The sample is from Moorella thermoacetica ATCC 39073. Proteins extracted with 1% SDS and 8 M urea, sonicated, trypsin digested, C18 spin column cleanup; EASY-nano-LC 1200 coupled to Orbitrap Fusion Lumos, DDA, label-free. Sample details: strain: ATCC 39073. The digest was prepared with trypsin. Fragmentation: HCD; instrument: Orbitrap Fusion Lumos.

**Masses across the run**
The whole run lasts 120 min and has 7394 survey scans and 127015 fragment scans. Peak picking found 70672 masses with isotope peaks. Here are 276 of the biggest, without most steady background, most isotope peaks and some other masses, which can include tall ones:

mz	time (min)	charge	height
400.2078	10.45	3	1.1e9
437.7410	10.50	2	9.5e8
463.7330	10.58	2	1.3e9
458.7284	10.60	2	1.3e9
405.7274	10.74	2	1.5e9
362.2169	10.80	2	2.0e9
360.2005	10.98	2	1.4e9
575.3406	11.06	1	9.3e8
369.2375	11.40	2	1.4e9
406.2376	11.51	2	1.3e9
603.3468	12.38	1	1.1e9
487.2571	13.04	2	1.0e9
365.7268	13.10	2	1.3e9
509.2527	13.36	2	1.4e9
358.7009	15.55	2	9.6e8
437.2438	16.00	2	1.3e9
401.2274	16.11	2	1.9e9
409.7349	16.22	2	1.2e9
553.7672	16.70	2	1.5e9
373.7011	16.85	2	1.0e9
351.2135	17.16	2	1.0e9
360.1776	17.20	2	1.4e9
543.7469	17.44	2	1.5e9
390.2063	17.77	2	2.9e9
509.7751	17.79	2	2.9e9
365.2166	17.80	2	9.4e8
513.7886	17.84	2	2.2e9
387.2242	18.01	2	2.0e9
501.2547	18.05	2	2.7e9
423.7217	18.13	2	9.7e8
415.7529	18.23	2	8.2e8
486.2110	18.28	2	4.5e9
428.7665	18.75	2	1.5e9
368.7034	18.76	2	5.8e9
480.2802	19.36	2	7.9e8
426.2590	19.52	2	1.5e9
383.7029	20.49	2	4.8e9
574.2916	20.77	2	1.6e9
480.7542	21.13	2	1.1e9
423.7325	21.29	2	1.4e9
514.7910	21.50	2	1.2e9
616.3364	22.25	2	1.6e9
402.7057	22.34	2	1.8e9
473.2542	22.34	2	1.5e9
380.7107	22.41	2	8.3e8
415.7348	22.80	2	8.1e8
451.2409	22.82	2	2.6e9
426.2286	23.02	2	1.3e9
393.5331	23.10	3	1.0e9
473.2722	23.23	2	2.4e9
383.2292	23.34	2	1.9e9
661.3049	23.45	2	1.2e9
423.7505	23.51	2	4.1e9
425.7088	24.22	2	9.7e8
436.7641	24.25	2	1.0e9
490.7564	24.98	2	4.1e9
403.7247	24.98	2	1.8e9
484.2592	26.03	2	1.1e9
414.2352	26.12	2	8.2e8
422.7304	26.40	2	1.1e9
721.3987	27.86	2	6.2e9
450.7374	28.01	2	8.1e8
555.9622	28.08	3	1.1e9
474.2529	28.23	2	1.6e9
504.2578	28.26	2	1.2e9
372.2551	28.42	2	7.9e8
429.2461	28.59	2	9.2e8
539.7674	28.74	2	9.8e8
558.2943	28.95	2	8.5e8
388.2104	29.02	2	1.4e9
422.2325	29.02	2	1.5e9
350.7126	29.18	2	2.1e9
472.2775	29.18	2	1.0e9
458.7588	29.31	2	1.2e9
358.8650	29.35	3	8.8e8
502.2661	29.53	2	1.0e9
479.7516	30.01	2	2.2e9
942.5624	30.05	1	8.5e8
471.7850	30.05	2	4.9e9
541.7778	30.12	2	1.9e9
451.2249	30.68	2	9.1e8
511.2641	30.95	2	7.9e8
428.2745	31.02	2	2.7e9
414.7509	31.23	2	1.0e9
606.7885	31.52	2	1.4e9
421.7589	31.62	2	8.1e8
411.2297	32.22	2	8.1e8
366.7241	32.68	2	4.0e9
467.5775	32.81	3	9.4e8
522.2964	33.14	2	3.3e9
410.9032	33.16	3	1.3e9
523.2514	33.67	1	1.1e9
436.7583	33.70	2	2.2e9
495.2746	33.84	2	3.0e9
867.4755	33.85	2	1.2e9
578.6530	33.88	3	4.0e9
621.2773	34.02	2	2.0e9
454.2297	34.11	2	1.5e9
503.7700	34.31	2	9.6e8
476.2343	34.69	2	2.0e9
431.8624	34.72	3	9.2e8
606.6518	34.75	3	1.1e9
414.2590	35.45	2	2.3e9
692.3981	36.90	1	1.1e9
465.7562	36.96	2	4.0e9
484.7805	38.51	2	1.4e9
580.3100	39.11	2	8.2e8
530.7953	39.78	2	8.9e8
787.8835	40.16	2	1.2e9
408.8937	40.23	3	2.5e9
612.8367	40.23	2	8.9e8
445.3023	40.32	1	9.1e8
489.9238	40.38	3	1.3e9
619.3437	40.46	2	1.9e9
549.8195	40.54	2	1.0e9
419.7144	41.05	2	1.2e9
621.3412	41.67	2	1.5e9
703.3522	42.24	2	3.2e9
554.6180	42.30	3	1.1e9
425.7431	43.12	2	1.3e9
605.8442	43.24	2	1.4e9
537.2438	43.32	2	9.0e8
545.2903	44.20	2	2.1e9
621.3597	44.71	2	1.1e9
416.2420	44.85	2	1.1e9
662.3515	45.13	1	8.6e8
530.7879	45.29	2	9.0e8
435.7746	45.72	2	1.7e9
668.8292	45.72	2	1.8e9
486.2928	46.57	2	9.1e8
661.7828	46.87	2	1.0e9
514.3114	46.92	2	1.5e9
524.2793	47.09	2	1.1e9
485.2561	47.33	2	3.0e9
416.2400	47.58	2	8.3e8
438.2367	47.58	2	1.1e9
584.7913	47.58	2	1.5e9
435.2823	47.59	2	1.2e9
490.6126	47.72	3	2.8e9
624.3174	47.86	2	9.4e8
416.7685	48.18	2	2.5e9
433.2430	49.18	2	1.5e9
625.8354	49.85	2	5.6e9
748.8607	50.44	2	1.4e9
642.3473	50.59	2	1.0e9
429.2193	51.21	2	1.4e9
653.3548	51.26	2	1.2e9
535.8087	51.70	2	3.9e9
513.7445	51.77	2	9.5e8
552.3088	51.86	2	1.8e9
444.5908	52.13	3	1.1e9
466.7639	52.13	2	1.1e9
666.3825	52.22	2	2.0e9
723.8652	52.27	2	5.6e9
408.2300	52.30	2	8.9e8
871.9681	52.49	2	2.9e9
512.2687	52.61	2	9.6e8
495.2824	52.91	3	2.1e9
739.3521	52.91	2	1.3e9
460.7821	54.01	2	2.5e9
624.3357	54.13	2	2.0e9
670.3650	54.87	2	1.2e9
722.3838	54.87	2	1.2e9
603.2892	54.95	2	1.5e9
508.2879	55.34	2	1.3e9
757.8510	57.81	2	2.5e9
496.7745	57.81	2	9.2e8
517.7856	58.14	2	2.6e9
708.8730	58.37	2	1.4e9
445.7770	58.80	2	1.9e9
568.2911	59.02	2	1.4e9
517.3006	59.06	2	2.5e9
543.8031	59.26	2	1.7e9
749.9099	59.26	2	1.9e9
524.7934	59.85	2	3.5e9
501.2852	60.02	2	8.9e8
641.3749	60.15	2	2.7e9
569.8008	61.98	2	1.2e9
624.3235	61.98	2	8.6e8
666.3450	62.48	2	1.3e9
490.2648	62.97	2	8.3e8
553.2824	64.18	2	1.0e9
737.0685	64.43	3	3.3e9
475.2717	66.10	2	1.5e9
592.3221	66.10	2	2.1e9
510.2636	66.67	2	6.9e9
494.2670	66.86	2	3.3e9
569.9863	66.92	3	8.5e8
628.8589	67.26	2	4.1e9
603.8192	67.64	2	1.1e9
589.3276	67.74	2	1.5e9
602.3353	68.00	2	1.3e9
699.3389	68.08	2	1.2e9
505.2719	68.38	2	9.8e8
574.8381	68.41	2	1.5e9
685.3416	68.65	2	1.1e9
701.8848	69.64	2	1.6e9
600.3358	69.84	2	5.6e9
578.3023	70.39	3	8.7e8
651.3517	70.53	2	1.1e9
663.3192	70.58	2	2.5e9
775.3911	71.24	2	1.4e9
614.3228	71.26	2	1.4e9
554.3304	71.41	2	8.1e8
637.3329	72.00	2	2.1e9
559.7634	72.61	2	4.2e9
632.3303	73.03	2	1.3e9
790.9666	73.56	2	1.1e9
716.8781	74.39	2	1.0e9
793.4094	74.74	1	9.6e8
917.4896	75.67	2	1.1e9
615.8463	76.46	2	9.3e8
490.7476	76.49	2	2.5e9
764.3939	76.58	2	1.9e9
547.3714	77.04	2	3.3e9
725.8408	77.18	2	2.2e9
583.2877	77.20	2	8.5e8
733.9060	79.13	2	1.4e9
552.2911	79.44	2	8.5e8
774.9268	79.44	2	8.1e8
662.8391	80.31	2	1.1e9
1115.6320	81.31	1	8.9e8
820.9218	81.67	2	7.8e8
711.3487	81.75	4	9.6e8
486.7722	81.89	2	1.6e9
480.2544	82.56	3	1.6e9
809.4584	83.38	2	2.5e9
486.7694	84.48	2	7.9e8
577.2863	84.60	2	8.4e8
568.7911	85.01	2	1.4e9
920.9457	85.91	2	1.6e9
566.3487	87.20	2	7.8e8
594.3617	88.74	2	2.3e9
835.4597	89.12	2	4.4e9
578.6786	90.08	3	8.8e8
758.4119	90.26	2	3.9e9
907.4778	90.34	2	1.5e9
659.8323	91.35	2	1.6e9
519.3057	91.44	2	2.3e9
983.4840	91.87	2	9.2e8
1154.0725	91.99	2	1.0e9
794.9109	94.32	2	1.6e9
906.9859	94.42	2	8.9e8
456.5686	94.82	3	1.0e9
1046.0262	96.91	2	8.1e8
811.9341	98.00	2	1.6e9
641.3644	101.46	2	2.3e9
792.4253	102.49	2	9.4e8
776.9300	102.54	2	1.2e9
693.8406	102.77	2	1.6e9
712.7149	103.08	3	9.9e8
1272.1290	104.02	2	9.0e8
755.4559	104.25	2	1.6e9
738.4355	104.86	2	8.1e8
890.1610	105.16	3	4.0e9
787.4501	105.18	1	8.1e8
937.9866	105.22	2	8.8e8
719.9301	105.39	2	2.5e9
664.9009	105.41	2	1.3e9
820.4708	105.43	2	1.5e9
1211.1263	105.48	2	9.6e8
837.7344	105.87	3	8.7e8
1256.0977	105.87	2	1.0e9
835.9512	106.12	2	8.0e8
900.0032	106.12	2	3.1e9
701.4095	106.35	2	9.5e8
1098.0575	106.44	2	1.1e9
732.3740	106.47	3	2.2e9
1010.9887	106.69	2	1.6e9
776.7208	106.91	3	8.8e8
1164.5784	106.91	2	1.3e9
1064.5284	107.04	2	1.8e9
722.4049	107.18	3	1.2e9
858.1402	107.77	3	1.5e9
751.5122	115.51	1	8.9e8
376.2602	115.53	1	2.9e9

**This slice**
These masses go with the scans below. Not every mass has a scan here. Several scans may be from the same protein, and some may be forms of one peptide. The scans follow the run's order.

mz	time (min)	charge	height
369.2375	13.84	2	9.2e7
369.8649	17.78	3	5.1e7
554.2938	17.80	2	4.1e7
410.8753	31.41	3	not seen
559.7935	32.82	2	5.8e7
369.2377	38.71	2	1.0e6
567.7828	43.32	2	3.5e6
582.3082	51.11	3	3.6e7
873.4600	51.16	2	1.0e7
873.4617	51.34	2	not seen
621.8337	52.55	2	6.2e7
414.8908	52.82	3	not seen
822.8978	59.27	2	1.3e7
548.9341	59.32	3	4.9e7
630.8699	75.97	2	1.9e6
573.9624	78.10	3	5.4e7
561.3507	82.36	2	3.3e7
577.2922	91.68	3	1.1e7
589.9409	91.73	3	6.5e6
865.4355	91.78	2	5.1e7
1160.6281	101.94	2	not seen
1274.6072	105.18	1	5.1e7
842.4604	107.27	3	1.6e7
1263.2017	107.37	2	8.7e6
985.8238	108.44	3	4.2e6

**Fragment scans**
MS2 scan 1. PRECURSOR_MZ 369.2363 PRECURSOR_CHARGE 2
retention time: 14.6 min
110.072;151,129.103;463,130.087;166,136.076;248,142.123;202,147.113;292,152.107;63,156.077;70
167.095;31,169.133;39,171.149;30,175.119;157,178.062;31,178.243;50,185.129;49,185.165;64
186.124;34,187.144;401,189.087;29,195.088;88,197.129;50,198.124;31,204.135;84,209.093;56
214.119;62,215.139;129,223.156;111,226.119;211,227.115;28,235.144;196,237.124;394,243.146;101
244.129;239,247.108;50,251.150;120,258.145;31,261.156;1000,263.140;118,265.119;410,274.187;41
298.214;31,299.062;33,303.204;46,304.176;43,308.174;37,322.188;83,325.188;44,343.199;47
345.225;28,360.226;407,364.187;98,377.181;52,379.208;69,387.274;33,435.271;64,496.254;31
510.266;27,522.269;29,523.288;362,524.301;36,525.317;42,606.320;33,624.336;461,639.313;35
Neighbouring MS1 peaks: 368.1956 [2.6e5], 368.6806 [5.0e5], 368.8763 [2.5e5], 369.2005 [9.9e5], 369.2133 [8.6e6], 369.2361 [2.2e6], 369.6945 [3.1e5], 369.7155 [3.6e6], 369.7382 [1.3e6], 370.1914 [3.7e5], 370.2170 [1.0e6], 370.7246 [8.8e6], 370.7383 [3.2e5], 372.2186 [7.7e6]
Proposed peptide: HLAIVGK
Confidence: 98%
Peak assignments: {"Imm-H": 110.072, "y1-H2O": 129.103, "y1-NH3": 130.087, "y1": 147.113, "y2-H2O": 186.124, "y2": 204.135, "a2": 223.156, "b2": 251.150, "y3": 303.204, "b3-H2O": 304.176, "b3": 322.188, "b4": 435.271}

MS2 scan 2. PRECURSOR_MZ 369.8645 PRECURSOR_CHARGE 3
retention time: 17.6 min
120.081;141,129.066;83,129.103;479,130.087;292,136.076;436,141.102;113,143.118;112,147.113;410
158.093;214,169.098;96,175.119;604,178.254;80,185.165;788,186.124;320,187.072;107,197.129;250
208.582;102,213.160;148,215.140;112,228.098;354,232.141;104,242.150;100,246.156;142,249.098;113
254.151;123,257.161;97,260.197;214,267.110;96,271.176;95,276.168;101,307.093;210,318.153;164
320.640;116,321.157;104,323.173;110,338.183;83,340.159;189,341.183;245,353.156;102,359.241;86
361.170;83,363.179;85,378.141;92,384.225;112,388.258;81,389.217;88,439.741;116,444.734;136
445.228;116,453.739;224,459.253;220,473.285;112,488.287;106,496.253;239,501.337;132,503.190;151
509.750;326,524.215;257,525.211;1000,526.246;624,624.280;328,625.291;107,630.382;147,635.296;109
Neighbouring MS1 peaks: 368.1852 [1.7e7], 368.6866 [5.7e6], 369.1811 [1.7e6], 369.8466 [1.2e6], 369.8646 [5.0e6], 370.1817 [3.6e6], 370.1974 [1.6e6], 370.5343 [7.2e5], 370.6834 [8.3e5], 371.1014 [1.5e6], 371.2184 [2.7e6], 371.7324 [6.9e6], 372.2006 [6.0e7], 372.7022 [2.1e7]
Proposed peptide: NPEHELQIK
Confidence: 90%
Peak assignments: {"y1-H2O": 129.103, "y1-NH3": 130.087, "y1": 147.113, "y2": 260.197, "y6²⁺": 384.225, "y3": 388.258, "y7-H2O²⁺": 439.741, "y4": 501.337, "y5": 630.382}

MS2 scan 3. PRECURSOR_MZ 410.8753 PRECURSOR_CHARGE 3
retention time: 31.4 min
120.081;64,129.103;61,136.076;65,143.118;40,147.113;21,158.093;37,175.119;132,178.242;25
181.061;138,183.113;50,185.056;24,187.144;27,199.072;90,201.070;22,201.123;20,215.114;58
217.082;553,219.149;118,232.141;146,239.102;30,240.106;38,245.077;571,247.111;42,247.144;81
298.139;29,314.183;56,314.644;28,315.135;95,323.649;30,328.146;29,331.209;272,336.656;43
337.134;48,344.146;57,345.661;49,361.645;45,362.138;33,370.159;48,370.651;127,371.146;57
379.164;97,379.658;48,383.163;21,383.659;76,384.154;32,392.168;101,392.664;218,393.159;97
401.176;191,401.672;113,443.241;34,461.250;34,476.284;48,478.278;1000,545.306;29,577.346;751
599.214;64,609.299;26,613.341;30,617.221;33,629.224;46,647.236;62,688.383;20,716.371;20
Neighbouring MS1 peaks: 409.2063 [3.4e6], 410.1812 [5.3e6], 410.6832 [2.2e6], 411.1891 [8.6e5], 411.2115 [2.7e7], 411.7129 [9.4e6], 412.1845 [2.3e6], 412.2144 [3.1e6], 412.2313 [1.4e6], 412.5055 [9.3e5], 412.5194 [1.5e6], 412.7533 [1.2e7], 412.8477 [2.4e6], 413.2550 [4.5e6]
Proposed peptide: PEDYLHTVTR
Confidence: 30%
Peak assignments: {"Imm-Y": 136.076, "y1-NH3": 158.093, "y1": 175.119, "y4": 476.284, "y5": 613.341}

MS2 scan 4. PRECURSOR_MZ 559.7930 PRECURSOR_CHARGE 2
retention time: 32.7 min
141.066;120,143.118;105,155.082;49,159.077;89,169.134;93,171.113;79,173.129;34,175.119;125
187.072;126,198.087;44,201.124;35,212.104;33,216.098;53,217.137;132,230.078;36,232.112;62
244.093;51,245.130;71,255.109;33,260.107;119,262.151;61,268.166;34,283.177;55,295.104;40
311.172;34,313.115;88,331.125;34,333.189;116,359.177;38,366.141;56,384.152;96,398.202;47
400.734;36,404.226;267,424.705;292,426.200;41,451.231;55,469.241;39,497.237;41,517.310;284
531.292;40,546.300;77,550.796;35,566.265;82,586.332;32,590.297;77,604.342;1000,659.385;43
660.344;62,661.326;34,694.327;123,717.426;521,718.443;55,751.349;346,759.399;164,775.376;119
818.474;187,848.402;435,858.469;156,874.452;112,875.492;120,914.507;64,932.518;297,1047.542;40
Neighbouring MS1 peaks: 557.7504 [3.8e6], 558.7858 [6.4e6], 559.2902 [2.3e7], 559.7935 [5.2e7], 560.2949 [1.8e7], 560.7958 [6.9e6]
Proposed peptide: ADGGTLSLAASR
Confidence: 99%
Peak assignments: {"a2": 159.077, "internal LS-CO": 173.129, "y1": 175.119, "b2": 187.072, "internal LS": 201.124, "a3": 216.098, "internal DGG": 230.078, "b3": 244.093, "y2": 262.151, "internal DGGT": 331.125, "y3": 333.189, "b5-H2O": 384.152, "y8-H2O²⁺": 400.734, "y4": 404.226, "b6-H2O": 497.237, "y5": 517.310, "y6-H2O": 586.332, "y6": 604.342, "y7": 717.426, "y8": 818.474, "y9-NH3": 858.469, "y9": 875.492, "y10-H2O": 914.507, "y10": 932.518, "y11": 1047.542}

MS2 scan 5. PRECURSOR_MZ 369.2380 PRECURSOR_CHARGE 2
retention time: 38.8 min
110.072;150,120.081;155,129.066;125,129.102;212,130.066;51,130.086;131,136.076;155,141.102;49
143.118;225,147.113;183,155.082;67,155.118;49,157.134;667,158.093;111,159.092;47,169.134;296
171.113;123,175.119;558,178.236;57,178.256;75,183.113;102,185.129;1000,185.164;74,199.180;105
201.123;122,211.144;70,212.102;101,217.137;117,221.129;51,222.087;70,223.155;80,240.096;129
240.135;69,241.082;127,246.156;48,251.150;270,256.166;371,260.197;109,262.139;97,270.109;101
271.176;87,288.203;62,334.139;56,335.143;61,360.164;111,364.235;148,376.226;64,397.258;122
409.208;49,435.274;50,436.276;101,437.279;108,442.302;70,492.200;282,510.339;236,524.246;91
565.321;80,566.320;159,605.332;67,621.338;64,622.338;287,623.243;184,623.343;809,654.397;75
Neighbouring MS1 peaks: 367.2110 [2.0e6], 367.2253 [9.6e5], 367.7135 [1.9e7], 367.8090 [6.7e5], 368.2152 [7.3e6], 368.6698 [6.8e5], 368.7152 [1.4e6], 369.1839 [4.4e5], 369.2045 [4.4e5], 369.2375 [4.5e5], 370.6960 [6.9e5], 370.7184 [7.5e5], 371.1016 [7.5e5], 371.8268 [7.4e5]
The same precursor as scan 1, but 24 min later. Shared peaks include scan 1's b2, b4 and y1.
Proposed peptide: HLAIVGK
Confidence: 85%
Peak assignments: {"Imm-H": 110.072, "y1-H2O": 129.102, "y1-NH3": 130.086, "y1": 147.113, "a2": 223.155, "b2": 251.150, "b4": 435.274}

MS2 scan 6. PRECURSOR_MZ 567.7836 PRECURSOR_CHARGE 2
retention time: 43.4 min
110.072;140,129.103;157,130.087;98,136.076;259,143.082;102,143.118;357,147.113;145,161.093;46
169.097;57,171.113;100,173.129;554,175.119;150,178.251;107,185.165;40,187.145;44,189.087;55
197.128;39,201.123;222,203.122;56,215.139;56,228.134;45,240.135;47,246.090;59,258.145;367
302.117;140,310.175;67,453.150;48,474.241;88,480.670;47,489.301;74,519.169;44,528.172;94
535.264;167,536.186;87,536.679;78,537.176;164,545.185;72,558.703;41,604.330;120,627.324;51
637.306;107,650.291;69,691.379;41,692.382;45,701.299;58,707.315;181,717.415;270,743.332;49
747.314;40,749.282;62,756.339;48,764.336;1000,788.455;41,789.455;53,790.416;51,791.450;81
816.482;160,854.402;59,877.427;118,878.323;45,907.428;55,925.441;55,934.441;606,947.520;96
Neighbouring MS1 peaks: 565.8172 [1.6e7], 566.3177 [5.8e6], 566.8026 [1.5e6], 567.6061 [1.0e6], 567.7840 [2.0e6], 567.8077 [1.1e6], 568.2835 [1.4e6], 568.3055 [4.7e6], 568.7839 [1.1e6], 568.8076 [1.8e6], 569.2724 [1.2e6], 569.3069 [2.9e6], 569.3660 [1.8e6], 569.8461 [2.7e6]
Proposed peptide: SLGLGGDSC(+57.02)LR
Confidence: 99%
Peak assignments: {"internal LG-CO": 143.118, "internal LG": 171.113, "a2": 173.129, "y1": 175.119, "b2": 201.123, "internal GLG": 228.134, "b3-H2O": 240.135, "b3": 258.145, "y4": 535.264, "y5": 650.291, "y6": 707.315, "y7-NH3": 747.314, "y7": 764.336, "y8": 877.427, "y9": 934.441}

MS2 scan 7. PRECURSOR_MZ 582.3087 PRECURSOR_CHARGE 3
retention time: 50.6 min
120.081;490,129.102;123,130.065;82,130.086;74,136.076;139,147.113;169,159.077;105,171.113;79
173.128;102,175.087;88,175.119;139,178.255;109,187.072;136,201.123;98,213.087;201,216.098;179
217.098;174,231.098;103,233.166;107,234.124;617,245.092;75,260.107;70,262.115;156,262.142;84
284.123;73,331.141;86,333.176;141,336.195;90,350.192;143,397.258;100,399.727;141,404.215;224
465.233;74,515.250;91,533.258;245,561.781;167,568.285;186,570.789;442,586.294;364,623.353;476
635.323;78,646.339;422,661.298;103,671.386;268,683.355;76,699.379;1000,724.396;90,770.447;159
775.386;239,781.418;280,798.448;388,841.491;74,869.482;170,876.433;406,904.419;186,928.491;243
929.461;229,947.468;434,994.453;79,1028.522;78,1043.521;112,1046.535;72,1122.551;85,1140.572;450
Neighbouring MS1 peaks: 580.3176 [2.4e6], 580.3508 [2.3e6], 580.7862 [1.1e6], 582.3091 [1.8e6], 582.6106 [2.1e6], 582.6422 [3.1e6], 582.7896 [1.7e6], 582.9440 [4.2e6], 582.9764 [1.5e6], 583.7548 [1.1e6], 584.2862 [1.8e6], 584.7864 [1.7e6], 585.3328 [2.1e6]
Proposed peptide: GRPTSSLVATEIEAADK
Confidence: 99%
Peak assignments: {"y1-H2O": 129.102, "y1-NH3": 130.086, "y1": 147.113, "internal AD-CO": 159.077, "internal VA": 171.113, "internal SL-CO": 173.128, "internal AD": 187.072, "internal SL": 201.123, "internal TE-H2O": 213.087, "internal TE": 231.098, "y2": 262.142, "y3": 333.176, "b7²⁺": 350.192, "b8²⁺": 399.727, "y4": 404.215, "y9-H2O²⁺": 465.233, "y5-H2O": 515.250, "y5": 533.258, "b6-H2O": 568.285, "b6": 586.294, "y6": 646.339, "a7": 671.386, "b7": 699.379, "a8": 770.447, "y7": 775.386, "b8-NH3": 781.418, "b8": 798.448, "a9": 841.491, "b9": 869.482, "y8": 876.433, "y9-H2O": 929.461, "y9": 947.468, "y10-H2O": 1028.522, "y10": 1046.535}

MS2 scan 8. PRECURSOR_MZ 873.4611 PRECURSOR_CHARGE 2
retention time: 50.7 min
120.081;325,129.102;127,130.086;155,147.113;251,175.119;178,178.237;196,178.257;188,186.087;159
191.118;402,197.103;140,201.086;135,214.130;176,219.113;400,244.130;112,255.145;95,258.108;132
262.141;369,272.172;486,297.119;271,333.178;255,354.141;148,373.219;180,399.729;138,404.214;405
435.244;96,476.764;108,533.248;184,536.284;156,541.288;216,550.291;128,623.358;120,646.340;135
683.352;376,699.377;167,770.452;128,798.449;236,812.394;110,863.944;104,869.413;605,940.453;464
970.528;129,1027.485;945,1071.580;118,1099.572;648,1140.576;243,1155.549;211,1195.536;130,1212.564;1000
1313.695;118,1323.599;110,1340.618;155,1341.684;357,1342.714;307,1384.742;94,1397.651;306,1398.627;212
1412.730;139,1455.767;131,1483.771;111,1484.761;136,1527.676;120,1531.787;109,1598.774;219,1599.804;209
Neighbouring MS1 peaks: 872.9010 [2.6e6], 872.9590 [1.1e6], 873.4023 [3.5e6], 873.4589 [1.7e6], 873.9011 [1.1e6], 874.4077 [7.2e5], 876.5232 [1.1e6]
Proposed peptide: GRPTSSLVATEIEAADK as its M+1 isotope
Confidence: 99%
Peak assignments: {"y1-H2O": 129.102, "y1-NH3": 130.086, "y1": 147.113, "b2-NH3": 197.103, "b2": 214.130, "y2-H2O": 244.130, "internal AAD": 258.108, "y2": 262.141, "y3": 333.178, "b8²⁺": 399.729, "y4": 404.214, "b9²⁺": 435.244, "b10-H2O²⁺": 476.764, "y5": 533.248, "b11-H2O²⁺": 541.288, "b11²⁺": 550.291, "y6": 646.340, "b7": 699.377, "a8": 770.452, "b8": 798.449, "p-H2O²⁺": 863.944, "b10": 970.528, "a11": 1071.580, "b11": 1099.572, "a13": 1313.695, "b13": 1341.684, "a14": 1384.742, "b14": 1412.730, "b15": 1483.771, "b15 isotope": 1484.761, "y15": 1531.787}

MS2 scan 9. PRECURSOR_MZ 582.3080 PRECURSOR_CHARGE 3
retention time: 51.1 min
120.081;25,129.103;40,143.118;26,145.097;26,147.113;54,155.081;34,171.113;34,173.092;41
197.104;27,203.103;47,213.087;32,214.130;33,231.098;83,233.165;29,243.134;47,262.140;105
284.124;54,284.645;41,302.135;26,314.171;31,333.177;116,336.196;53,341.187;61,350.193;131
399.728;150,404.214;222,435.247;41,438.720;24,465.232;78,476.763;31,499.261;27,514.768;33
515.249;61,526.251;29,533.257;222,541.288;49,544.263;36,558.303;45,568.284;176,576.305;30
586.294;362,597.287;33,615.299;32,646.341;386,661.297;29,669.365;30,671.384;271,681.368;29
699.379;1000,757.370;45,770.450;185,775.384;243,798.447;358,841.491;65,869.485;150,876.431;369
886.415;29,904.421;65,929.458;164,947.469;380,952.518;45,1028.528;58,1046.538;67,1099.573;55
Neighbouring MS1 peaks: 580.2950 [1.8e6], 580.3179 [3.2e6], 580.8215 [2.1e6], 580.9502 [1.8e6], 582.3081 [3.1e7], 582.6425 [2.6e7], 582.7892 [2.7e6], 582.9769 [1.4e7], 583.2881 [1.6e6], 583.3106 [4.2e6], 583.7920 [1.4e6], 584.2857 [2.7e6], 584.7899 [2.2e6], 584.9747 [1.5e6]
Same precursor as scan 7 and at about the same time. Recurring here: scan 7's y3, y4, y5, y6, y7, y8, y9 and y10.
Proposed peptide: GRPTSSLVATEIEAADK
Confidence: 99%
Peak assignments: {"y1-H2O": 129.103, "internal VA-CO": 143.118, "internal AT-CO": 145.097, "y1": 147.113, "internal AT-H2O": 155.081, "internal VA": 171.113, "internal AT": 173.092, "b2-NH3": 197.104, "internal TE-CO": 203.103, "internal TE-H2O": 213.087, "b2": 214.130, "internal TE": 231.098, "internal EI": 243.134, "y2": 262.140, "internal ATE-H2O": 284.124, "b6-H2O²⁺": 284.645, "internal ATE": 302.135, "internal IEA": 314.171, "y3": 333.177, "b7-H2O²⁺": 341.187, "b7²⁺": 350.193, "b8²⁺": 399.728, "y4": 404.214, "b9²⁺": 435.247, "y8²⁺": 438.720, "y9-H2O²⁺": 465.232, "b10-H2O²⁺": 476.763, "b5": 499.261, "y10-H2O²⁺": 514.768, "y5-H2O": 515.249, "y5": 533.257, "b11-H2O²⁺": 541.288, "a6": 558.303, "b6-H2O": 568.284, "p-H2O³⁺": 576.305, "b6": 586.294, "y6": 646.341, "a7": 671.384, "b7-H2O": 681.368, "b7": 699.379, "y7-H2O": 757.370, "a8": 770.450, "y7": 775.384, "b8": 798.447, "a9": 841.491, "b9": 869.485, "y8": 876.431, "y9-H2O": 929.458, "y9": 947.469, "b10-H2O": 952.518, "y10-H2O": 1028.528, "y10": 1046.538, "b11": 1099.573}

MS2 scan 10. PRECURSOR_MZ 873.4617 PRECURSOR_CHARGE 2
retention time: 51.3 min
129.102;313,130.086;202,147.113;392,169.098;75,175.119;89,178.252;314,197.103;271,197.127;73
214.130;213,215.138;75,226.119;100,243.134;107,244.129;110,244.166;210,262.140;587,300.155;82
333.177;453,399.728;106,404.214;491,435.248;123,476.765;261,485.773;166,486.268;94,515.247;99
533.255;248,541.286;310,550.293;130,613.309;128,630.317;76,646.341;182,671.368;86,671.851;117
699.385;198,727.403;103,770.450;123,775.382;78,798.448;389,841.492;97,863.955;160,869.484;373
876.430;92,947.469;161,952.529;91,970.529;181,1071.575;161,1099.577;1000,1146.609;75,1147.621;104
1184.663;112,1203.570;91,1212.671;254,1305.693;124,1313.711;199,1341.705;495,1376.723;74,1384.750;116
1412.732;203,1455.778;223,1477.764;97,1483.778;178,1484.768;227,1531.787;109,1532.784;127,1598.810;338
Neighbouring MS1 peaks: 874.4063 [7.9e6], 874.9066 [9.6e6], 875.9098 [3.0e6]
Proposed peptide: GRPTSSLVATEIEAADK as its M+1 isotope
Confidence: 99%
Peak assignments: {"y1-H2O": 129.102, "y1-NH3": 130.086, "y1": 147.113, "b2-NH3": 197.103, "b2": 214.130, "internal EI-CO": 215.138, "internal EI": 243.134, "y2-H2O": 244.129, "y2": 262.140, "y3": 333.177, "b8²⁺": 399.728, "y4": 404.214, "b9²⁺": 435.248, "b10-H2O²⁺": 476.765, "b10²⁺": 485.773, "y5-H2O": 515.247, "y5": 533.255, "b11-H2O²⁺": 541.286, "b11²⁺": 550.293, "y6": 646.341, "b7": 699.385, "a8": 770.450, "y7": 775.382, "b8": 798.448, "a9": 841.492, "p-H2O²⁺": 863.955, "b9": 869.484, "y8": 876.430, "y9": 947.469, "b10-H2O": 952.529, "b10": 970.529, "a11": 1071.575, "b11": 1099.577, "a12": 1184.663, "b12": 1212.671, "a13": 1313.711, "b13": 1341.705, "a14": 1384.750, "b14": 1412.732, "a15": 1455.778, "b15": 1483.778, "y15": 1531.787, "y15 isotope": 1532.784, "b16": 1598.810}

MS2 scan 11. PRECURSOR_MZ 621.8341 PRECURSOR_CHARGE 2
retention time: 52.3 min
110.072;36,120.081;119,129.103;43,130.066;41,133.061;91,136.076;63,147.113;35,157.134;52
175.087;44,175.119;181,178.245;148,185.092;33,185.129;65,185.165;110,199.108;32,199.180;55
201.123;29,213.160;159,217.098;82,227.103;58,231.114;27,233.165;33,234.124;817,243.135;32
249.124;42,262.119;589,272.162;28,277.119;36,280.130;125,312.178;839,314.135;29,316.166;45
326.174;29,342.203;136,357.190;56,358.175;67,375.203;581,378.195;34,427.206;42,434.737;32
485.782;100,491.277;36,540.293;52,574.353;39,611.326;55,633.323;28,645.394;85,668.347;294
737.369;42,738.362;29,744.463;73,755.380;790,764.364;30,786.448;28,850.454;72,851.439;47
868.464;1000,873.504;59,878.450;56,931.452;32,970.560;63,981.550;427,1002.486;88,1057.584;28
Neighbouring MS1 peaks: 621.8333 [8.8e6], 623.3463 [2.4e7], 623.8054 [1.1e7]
Proposed peptide: NFILSGAIDHR
Confidence: 99%
Peak assignments: {"Imm-H": 110.072, "Imm-F": 120.081, "internal AI-CO": 157.134, "y1": 175.119, "internal AI": 185.129, "internal LS": 201.123, "a2": 234.124, "b2": 262.119, "y2": 312.178, "b3-H2O": 357.190, "b3-NH3": 358.175, "b3": 375.203, "y7²⁺": 378.195, "y3": 427.206, "y8²⁺": 434.737, "y9²⁺": 491.277, "y4": 540.293, "y5": 611.326, "y6": 668.347, "y7-H2O": 737.369, "y7": 755.380, "y8-H2O": 850.454, "y8-NH3": 851.439, "y8": 868.464, "y9": 981.550}

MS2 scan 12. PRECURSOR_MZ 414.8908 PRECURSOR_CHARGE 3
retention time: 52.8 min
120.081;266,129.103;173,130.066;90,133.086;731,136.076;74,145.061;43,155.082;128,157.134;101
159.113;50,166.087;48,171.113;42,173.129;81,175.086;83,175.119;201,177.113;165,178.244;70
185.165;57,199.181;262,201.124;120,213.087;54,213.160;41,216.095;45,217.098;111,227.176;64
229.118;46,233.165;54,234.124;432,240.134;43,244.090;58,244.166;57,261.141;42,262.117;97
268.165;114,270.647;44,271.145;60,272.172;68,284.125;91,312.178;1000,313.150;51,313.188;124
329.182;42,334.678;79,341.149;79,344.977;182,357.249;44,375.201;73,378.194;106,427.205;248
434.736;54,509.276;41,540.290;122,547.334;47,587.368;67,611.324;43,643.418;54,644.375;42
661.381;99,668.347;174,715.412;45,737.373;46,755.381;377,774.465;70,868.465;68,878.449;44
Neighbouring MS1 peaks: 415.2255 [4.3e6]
The same neutral mass as scan 11, at another charge and at about the same time. Shared peaks include that scan's y3, y4, y5, y6, y7, y7²⁺, y8 and y8²⁺.
Proposed peptide: NFILSGAIDHR
Confidence: 99%
Peak assignments: {"Imm-F": 120.081, "internal SG": 145.061, "internal LS-CO": 173.129, "y1": 175.119, "internal IL-CO": 199.181, "internal LS": 201.124, "internal IL": 227.176, "internal ID": 229.118, "a2": 234.124, "b2": 262.117, "y4²⁺": 270.647, "y2": 312.178, "internal LSGA": 329.182, "y6²⁺": 334.678, "b3": 375.201, "y7²⁺": 378.194, "y3": 427.205, "y8²⁺": 434.736, "y4": 540.290, "y5": 611.324, "y6": 668.347, "y7-H2O": 737.373, "y7": 755.381, "y8": 868.465}

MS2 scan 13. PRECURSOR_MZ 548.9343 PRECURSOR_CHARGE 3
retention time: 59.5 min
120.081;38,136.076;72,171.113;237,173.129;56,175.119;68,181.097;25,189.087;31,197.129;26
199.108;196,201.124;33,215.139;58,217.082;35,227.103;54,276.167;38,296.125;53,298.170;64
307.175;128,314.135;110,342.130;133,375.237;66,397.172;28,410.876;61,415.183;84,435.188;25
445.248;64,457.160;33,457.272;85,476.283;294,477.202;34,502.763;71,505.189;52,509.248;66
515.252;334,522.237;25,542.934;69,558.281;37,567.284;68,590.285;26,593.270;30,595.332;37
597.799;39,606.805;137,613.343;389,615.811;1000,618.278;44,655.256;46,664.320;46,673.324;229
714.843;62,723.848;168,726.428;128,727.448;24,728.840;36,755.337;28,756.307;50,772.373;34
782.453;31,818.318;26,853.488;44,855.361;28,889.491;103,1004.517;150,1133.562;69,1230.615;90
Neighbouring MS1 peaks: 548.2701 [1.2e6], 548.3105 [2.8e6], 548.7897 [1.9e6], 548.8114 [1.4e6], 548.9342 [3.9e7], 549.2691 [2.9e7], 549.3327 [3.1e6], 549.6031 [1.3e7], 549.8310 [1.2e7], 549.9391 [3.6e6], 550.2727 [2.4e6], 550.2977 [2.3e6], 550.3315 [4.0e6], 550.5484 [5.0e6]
Proposed peptide: TPTDPEDYLHTVTR
Confidence: 99%
Peak assignments: {"Imm-Y": 136.076, "a2": 171.113, "internal TV-CO": 173.129, "y1": 175.119, "b2-H2O": 181.097, "internal TD-CO": 189.087, "b2": 199.108, "internal TV": 201.124, "internal TD": 217.082, "internal PE": 227.103, "y2": 276.167, "internal PTD-H2O": 296.125, "y5-H2O²⁺": 298.170, "y5²⁺": 307.175, "internal PTD": 314.135, "internal DPE": 342.130, "y3": 375.237, "b4-H2O": 397.172, "b4": 415.183, "y7²⁺": 445.248, "internal DPED": 457.160, "y4": 476.283, "y8²⁺": 502.763, "y13³⁺": 515.252, "p-H2O³⁺": 542.934, "y9-H2O²⁺": 558.281, "y9²⁺": 567.284, "y5-H2O": 595.332, "y10-H2O²⁺": 606.805, "y5": 613.343, "y10²⁺": 615.811, "internal PEDYL": 618.278, "internal PTDPED": 655.256, "y11-H2O²⁺": 664.320, "y11²⁺": 673.324, "y12-H2O²⁺": 714.843, "y12²⁺": 723.848, "y6": 726.428, "internal PEDYLH": 755.337, "b7": 756.307, "y13²⁺": 772.373, "y7": 889.491, "y8": 1004.517, "y9": 1133.562, "y10": 1230.615}

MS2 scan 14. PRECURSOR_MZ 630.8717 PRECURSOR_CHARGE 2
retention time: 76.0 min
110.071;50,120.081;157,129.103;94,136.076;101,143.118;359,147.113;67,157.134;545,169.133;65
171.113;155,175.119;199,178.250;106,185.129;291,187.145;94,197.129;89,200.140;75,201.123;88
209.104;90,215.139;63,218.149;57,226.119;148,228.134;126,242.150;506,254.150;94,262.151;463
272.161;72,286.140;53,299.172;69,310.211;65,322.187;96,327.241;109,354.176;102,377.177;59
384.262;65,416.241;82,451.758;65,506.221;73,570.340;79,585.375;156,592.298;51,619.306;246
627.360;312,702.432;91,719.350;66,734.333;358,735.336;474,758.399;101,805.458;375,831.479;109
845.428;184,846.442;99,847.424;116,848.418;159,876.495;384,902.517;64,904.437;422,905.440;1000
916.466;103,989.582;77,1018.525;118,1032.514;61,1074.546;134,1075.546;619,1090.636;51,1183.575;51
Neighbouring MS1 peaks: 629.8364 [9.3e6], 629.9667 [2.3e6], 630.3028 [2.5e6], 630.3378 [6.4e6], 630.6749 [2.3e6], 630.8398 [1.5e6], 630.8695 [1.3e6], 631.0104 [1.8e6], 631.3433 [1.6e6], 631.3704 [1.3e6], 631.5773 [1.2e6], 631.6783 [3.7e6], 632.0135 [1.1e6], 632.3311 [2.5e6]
Proposed peptide: GITLAGYPTLVR
Confidence: 99%
Peak assignments: {"Imm-Y": 136.076, "a2": 143.118, "b2": 171.113, "y1": 175.119, "b3-H2O": 254.150, "b3": 272.161, "y5": 585.375, "y7": 805.458, "y8": 876.495, "y9": 989.582, "y10": 1090.636}

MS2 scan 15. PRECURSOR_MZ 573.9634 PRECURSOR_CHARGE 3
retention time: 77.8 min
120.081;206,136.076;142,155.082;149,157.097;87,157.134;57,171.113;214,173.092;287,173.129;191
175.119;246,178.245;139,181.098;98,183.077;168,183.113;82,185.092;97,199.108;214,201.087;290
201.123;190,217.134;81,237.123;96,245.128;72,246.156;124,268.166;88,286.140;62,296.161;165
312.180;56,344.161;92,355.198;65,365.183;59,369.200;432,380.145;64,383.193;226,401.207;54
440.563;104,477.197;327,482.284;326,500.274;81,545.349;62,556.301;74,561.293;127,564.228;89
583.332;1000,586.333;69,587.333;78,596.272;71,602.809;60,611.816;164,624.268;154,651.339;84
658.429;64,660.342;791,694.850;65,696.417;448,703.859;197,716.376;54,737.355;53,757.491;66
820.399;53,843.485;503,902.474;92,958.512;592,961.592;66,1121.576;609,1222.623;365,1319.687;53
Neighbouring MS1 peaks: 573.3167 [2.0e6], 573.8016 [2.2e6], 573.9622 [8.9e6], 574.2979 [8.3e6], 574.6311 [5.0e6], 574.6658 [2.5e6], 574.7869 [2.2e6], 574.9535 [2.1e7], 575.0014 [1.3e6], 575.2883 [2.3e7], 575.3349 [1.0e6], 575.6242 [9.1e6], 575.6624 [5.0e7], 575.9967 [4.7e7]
Proposed peptide: EALSPTYDFITLGHR
Confidence: 99%
Peak assignments: {"Imm-F": 120.081, "Imm-Y": 136.076, "internal SP-CO": 157.097, "internal LG": 171.113, "a2": 173.092, "internal LS-CO": 173.129, "y1": 175.119, "internal PT-H2O": 181.098, "b2-H2O": 183.077, "internal LS-H2O": 183.113, "internal SP": 185.092, "internal PT": 199.108, "b2": 201.087, "internal LS": 201.123, "internal SPT": 286.140, "b3-H2O": 296.161, "y2": 312.180, "y3": 369.200, "internal TYD": 380.145, "b4-H2O": 383.193, "b4": 401.207, "internal PTYD": 477.197, "y4": 482.284, "y9²⁺": 561.293, "y5": 583.332, "y10-H2O²⁺": 602.809, "y10²⁺": 611.816, "internal PTYDF": 624.268, "y11-H2O²⁺": 651.339, "y11²⁺": 660.342, "y12-H2O²⁺": 694.850, "y6": 696.417, "y12²⁺": 703.859, "internal PTYDFI": 737.355, "y7": 843.485, "y8": 958.512, "y9": 1121.576, "y10": 1222.623, "y11": 1319.687}

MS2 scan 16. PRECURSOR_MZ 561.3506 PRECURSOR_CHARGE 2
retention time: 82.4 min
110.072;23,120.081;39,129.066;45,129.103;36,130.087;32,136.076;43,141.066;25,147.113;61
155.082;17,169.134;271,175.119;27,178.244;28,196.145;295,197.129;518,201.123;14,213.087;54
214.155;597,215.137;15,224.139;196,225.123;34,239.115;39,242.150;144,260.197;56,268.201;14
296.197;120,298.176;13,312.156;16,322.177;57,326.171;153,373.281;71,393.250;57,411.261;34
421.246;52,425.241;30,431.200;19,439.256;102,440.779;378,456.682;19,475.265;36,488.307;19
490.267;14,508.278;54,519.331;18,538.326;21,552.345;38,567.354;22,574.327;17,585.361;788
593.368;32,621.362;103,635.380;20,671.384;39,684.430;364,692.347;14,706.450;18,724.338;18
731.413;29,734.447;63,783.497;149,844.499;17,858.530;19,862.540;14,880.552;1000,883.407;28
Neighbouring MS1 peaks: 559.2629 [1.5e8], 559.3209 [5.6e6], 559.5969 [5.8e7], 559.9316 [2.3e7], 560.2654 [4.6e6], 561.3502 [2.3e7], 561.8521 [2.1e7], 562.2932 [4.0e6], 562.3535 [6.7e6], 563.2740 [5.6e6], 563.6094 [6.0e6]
Proposed peptide: QLPVVPDILK
Confidence: 99%
Peak assignments: {"y1-H2O": 129.103, "y1-NH3": 130.087, "y1": 147.113, "internal PV-CO": 169.134, "internal PV": 197.129, "internal PD": 213.087, "a2": 214.155, "b2-H2O": 224.139, "b2-NH3": 225.123, "b2": 242.150, "y2": 260.197, "internal PVV": 296.197, "internal VPD": 312.156, "b3-NH3": 322.177, "internal PDI": 326.171, "y3": 373.281, "internal PVVP": 393.250, "b4-NH3": 421.246, "internal VPDI": 425.241, "internal PDIL": 439.256, "y8²⁺": 440.779, "y4": 488.307, "internal PVVPD": 508.278, "b5-H2O": 519.331, "p-H2O²⁺": 552.345, "y5-H2O": 567.354, "y5": 585.361, "internal PVVPDI": 621.362, "y6": 684.430, "b7-H2O": 731.413, "y7": 783.497, "b8-H2O": 844.499, "y8-H2O": 862.540, "y8": 880.552}

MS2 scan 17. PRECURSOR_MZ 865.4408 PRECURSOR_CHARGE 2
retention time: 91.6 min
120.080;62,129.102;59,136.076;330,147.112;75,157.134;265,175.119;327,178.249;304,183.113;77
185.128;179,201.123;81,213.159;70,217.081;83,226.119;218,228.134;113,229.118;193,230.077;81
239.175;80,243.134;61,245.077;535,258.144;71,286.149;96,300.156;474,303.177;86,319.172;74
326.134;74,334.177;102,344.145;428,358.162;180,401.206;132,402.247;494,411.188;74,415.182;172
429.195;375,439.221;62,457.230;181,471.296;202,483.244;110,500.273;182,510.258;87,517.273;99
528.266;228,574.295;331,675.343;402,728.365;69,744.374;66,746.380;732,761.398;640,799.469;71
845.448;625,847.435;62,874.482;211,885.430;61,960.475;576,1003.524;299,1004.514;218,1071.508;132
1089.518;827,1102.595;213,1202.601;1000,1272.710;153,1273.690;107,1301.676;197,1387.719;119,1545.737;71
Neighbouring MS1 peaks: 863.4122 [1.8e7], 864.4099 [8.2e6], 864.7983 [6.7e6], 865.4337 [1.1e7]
Proposed peptide: ALDEVLEDVATGDVQR
Confidence: 90%
Peak assignments: {"a2": 157.134, "y1": 175.119, "b2": 185.128, "internal LD-CO": 201.123, "internal VL": 213.159, "internal DE-CO": 217.081, "internal VQ": 228.134, "internal LD": 229.118, "internal LE": 243.134, "internal DE": 245.077, "y2-NH3": 286.149, "b3": 300.156, "y2": 303.177, "internal DEV-H2O": 326.134, "internal DEV": 344.145, "internal LDE": 358.162, "a4": 401.206, "y3": 402.247, "b4-H2O": 411.188, "internal EDVA": 415.182, "b4": 429.195, "internal LDEV": 457.230, "a5": 500.273, "b5-H2O": 510.258, "y4": 517.273, "b5": 528.266, "y5": 574.295, "y6": 675.343, "y7-H2O": 728.365, "y7": 746.380, "y8": 845.448, "y9": 960.475, "y10-H2O": 1071.508, "y10": 1089.518, "y11": 1202.601, "y12": 1301.676, "y14": 1545.737}

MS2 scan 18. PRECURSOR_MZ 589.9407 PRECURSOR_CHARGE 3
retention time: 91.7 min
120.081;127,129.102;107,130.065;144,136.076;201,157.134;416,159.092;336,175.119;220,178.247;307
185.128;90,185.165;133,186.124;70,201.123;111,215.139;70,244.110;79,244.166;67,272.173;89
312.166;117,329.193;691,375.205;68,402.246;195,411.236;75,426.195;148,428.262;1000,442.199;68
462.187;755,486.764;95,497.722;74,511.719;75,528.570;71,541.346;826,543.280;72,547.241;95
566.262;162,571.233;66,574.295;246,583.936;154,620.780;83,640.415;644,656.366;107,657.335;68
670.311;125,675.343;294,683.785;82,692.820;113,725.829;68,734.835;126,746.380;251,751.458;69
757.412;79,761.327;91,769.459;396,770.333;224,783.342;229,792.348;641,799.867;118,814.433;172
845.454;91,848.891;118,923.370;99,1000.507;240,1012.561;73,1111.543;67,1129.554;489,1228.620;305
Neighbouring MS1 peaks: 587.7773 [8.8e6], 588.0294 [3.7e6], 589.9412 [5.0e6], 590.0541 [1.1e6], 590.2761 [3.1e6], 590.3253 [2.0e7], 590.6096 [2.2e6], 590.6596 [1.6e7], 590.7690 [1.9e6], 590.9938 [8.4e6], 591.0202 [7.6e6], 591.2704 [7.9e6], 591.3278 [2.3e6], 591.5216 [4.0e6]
Against scan 17, this peptide measures about 37.93 Da heavier. Recurring here: that scan's b2, y1, y3, y5, y6, y7 and y8.
Proposed peptide: ALDEVLEDVATGDVQR with a calcium ion in place of two protons (+37.947 Da); the site is not settled
Confidence: 90%
Peak assignments: {"a2": 157.134, "y1": 175.119, "b2": 185.128, "y3": 402.246, "y14³⁺": 528.570, "y15³⁺": 566.262, "y5": 574.295, "p-H2O³⁺": 583.936, "y11²⁺": 620.780, "y6-H2O": 657.335, "y12²⁺": 670.311, "y6": 675.343, "y13-H2O²⁺": 725.829, "y13²⁺": 734.835, "y7": 746.380, "y14-H2O²⁺": 783.342, "y14²⁺": 792.348, "y8": 845.454, "y15²⁺": 848.891, "b8": 923.370}

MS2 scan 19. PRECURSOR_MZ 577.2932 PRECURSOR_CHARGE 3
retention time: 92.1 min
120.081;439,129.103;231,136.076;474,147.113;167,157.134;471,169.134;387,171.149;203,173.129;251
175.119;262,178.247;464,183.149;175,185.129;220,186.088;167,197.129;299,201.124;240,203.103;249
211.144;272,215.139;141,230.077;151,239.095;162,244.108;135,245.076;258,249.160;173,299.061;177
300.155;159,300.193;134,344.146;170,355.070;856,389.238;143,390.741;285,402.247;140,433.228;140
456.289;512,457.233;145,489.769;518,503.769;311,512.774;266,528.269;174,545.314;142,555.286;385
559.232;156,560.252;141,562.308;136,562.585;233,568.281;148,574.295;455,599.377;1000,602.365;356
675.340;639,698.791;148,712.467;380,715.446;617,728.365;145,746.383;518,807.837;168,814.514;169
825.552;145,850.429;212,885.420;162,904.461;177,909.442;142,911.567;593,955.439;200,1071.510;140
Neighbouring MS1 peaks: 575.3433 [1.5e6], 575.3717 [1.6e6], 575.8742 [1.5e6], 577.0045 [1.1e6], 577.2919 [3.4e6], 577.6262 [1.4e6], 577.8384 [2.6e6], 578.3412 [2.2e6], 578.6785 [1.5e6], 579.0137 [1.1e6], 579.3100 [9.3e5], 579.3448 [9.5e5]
Same neutral mass as scan 17, at another charge. The peaks in common include scan 17's b2, b3, b5, y1, y3, y5, y6 and y7.
Proposed peptide: ALDEVLEDVATGDVQR
Confidence: 99%
Peak assignments: {"a2": 157.134, "y1": 175.119, "b2": 185.129, "b3": 300.155, "y3": 402.247, "b5": 528.269, "y5": 574.295, "y6": 675.340, "y7-H2O": 728.365, "y7": 746.383, "b8": 885.420, "y10-H2O": 1071.510}
Looks chimeric with: GWPVLTIVGGR (2+, m/z 577.84): b2 244.108, y6 602.365, y7 715.446, y8 814.514, y9 911.567

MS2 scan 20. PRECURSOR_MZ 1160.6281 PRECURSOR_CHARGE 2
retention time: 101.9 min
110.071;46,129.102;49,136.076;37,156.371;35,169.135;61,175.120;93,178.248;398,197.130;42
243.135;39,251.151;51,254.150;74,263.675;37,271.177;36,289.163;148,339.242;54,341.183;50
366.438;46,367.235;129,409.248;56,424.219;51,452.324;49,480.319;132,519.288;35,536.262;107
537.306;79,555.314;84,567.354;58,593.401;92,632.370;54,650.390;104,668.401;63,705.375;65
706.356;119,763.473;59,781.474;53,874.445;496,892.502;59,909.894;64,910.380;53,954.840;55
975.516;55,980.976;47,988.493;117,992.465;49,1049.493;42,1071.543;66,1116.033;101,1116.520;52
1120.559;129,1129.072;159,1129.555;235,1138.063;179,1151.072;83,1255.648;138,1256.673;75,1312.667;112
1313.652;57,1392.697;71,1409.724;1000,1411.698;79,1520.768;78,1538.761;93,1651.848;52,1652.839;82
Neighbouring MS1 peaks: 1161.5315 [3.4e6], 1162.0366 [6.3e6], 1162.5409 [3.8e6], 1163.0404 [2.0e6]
Proposed peptide: TSPVGLLLEPGPGLNPAGLTC(+57.02)GAK as its M+1 isotope
Confidence: 90%
Peak assignments: {"y1-H2O": 129.102, "internal PV-CO": 169.135, "internal PV": 197.130, "internal LE": 243.135, "internal PVG": 254.150, "internal SPVG": 341.183, "internal PVGL": 367.235, "b5-H2O": 424.219, "internal PVGLL": 480.319, "b6-H2O": 537.306, "b6": 555.314, "internal PVGLLL": 593.401, "b7-H2O": 650.390, "b7": 668.401, "y7": 706.356, "b8-H2O": 763.473, "b8": 781.474, "y9": 874.445, "y10": 988.493, "y13": 1255.648, "y14": 1312.667, "y15-NH3": 1392.697, "y15": 1409.724, "y16-H2O": 1520.768, "y16": 1538.761, "y17": 1651.848, "y17 isotope": 1652.839}

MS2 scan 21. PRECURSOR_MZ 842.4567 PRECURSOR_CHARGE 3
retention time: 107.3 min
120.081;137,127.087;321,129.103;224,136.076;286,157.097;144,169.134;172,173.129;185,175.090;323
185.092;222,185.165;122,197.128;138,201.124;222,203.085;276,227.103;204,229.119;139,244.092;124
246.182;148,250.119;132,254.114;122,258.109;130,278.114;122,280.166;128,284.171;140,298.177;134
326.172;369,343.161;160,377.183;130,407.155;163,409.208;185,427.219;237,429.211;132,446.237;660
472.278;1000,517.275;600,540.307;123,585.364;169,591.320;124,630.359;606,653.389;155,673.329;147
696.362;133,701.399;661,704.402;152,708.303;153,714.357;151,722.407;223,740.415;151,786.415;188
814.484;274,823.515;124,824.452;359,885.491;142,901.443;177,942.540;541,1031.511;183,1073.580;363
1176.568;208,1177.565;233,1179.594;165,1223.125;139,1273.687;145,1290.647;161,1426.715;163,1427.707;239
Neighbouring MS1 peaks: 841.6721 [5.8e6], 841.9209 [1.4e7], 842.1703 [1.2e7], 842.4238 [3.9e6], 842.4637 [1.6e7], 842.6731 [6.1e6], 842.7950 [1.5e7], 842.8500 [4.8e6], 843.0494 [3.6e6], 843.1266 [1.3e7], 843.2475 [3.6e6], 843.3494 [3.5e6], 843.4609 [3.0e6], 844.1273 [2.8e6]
Proposed peptide: SLPVETILSGPSASIMGALALAPSSR
Confidence: 90%
Peak assignments: {"a2": 173.129, "b2": 201.124, "b3-H2O": 280.166, "b3": 298.177, "internal PVE": 326.172, "internal PSAS": 343.161, "internal PVET": 427.219, "y4-NH3": 429.211, "y4": 446.237, "y5": 517.275, "internal PVETI": 540.307, "y6": 630.359, "internal PVETIL": 653.389, "y7": 701.399, "b7-H2O": 722.407, "b7": 740.415, "y8": 814.484, "y10": 942.540, "y11": 1073.580, "y13": 1273.687}
Looks chimeric with: AMVENYVISPSLEEYLVHLFQDLNSSTHK (4+, m/z 841.67): b2 203.085, y2 284.171, y6 673.329, b6 708.303, y7 786.415, y8 901.443, y10 1176.568, y12 1426.715

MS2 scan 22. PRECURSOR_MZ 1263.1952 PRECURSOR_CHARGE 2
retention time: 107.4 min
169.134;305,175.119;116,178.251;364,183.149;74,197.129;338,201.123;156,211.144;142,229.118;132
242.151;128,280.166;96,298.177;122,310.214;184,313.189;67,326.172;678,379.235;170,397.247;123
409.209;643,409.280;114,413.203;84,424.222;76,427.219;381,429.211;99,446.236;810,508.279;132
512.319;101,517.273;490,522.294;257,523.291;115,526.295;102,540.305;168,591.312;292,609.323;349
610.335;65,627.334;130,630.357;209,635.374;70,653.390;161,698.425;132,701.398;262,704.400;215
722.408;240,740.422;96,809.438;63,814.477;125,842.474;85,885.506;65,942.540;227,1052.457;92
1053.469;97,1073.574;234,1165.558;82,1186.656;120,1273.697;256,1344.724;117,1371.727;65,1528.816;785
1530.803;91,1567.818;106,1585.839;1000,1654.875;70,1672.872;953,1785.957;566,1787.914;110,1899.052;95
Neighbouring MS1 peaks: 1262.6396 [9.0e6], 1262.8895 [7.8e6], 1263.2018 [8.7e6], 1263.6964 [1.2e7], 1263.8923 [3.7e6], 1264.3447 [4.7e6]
The same neutral mass as scan 21, in a different charge state and at about the same time. Shared peaks include that scan's y4, y5, y6, y7, y8, y10, y11 and y13.
Proposed peptide: SLPVETILSGPSASIMGALALAPSSR
Confidence: 90%
Peak assignments: {"internal PV-CO": 169.134, "y1": 175.119, "internal LP-CO": 183.149, "internal PV": 197.129, "b2": 201.123, "internal LP": 211.144, "internal VE": 229.118, "internal GAL": 242.151, "b3-H2O": 280.166, "b3": 298.177, "internal LPV": 310.214, "internal GALA": 313.189, "internal PVE": 326.172, "b4-H2O": 379.235, "b4": 397.247, "internal PVET": 427.219, "y4-NH3": 429.211, "y4": 446.236, "b5-H2O": 508.279, "y5": 517.273, "b5": 526.295, "internal PVETI": 540.305, "b6-H2O": 609.323, "b6": 627.334, "y6": 630.357, "internal PVETIL": 653.390, "y7": 701.398, "b7-H2O": 722.408, "b7": 740.422, "y8": 814.477, "y9": 885.506, "y10": 942.540, "y11": 1073.574, "y12": 1186.656, "y13": 1273.697, "y14": 1344.724, "y16": 1528.816, "y17-H2O": 1567.818, "y17": 1585.839, "y18-H2O": 1654.875, "y18": 1672.872, "y19": 1785.957, "y20": 1899.052}

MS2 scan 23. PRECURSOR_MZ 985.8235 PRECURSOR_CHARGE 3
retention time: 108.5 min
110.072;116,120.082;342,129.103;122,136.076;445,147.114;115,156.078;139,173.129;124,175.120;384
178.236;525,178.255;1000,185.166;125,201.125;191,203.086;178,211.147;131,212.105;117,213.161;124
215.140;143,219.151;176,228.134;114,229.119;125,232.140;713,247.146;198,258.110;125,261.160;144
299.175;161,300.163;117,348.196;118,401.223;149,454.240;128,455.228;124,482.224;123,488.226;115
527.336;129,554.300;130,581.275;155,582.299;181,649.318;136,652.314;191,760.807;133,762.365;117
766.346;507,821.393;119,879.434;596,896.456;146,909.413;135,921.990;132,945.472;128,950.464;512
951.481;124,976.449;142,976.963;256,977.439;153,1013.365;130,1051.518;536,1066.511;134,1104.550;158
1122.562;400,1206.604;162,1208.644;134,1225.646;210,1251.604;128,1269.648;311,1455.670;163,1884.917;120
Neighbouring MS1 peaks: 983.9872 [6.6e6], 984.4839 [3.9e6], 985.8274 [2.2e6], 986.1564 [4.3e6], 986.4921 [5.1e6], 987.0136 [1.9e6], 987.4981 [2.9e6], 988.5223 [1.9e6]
Proposed peptide: VFTAYLNSAVASIYDAFATAINAYADGR
Confidence: 99%
Peak assignments: {"Imm-F": 120.082, "Imm-Y": 136.076, "internal SI-CO": 173.129, "y1": 175.120, "internal SI": 201.125, "a2": 219.151, "internal LN": 228.134, "y2": 232.140, "b2": 247.146, "internal AIN": 299.175, "b3": 348.196, "b4-H2O": 401.223, "a5": 554.300, "y5": 581.275, "b5": 582.299, "y6": 652.314, "y7": 766.346, "y8": 879.434, "b8": 896.456, "y18²⁺": 945.472, "y9": 950.464, "y10": 1051.518, "y11-H2O": 1104.550, "y11": 1122.562, "b12-H2O": 1206.604, "y12-H2O": 1251.604, "y12": 1269.648, "y14": 1455.670}

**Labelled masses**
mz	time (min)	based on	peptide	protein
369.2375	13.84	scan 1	HLAIVGK	Hydantoinase/oxoprolinase (Q2RJT4)
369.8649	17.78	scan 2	NPEHELQIK	Hydantoinase/oxoprolinase (Q2RJT4)
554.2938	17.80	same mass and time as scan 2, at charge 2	NPEHELQIK	Hydantoinase/oxoprolinase (Q2RJT4)
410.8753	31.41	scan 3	PEDYLHTVTR (only a guess)	Hydantoinase/oxoprolinase (Q2RJT4), if the peptide is right
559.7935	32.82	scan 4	ADGGTLSLAASR	Hydantoinase/oxoprolinase (Q2RJT4)
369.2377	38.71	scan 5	HLAIVGK	Hydantoinase/oxoprolinase (Q2RJT4)
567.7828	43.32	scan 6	SLGLGGDSC(+57.02)LR	Hydantoinase/oxoprolinase (Q2RJT4)
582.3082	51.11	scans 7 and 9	GRPTSSLVATEIEAADK	Hydantoinase/oxoprolinase (Q2RJT4)
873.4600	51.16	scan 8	GRPTSSLVATEIEAADK as its M+1 isotope	Hydantoinase/oxoprolinase (Q2RJT4)
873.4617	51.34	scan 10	GRPTSSLVATEIEAADK as its M+1 isotope	Hydantoinase/oxoprolinase (Q2RJT4)
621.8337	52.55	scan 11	NFILSGAIDHR	Hydantoinase/oxoprolinase (Q2RJT4)
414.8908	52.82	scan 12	NFILSGAIDHR	Hydantoinase/oxoprolinase (Q2RJT4)
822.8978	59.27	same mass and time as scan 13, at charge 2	TPTDPEDYLHTVTR	Hydantoinase/oxoprolinase (Q2RJT4)
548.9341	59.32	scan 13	TPTDPEDYLHTVTR	Hydantoinase/oxoprolinase (Q2RJT4)
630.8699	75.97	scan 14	GITLAGYPTLVR	Hydantoinase/oxoprolinase (Q2RJT4)
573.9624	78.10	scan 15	EALSPTYDFITLGHR	Hydantoinase/oxoprolinase (Q2RJT4)
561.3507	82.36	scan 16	QLPVVPDILK	Hydantoinase/oxoprolinase (Q2RJT4)
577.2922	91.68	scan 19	ALDEVLEDVATGDVQR	Hydantoinase/oxoprolinase (Q2RJT4)
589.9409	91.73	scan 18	ALDEVLEDVATGDVQR, carrying a calcium ion in place of two protons (+37.947 Da) at an undetermined site	Hydantoinase/oxoprolinase (Q2RJT4)
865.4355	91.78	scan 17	ALDEVLEDVATGDVQR	Hydantoinase/oxoprolinase (Q2RJT4)
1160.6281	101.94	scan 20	TSPVGLLLEPGPGLNPAGLTC(+57.02)GAK as its M+1 isotope	Hydantoinase/oxoprolinase (Q2RJT4)
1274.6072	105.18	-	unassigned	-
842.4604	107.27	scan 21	SLPVETILSGPSASIMGALALAPSSR	Hydantoinase/oxoprolinase (Q2RJT4)
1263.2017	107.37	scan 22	SLPVETILSGPSASIMGALALAPSSR	Hydantoinase/oxoprolinase (Q2RJT4)
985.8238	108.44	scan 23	VFTAYLNSAVASIYDAFATAINAYADGR	Hydantoinase/oxoprolinase (Q2RJT4)

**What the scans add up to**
- Scans 1, 2, 4, 5, 6, 7, 8, 9, 10, 11, 12, 13, 14, 15, 16, 17, 18, 19, 20, 21, 22 and 23: 14 peptides of Hydantoinase/oxoprolinase (Moth_0990, Q2RJT4). These scans cover residues 28-57, 74-125, 134-140, 145-168, 179-254, 282-293 and 299-309 of its 557 residues. Scan 3 may belong here too.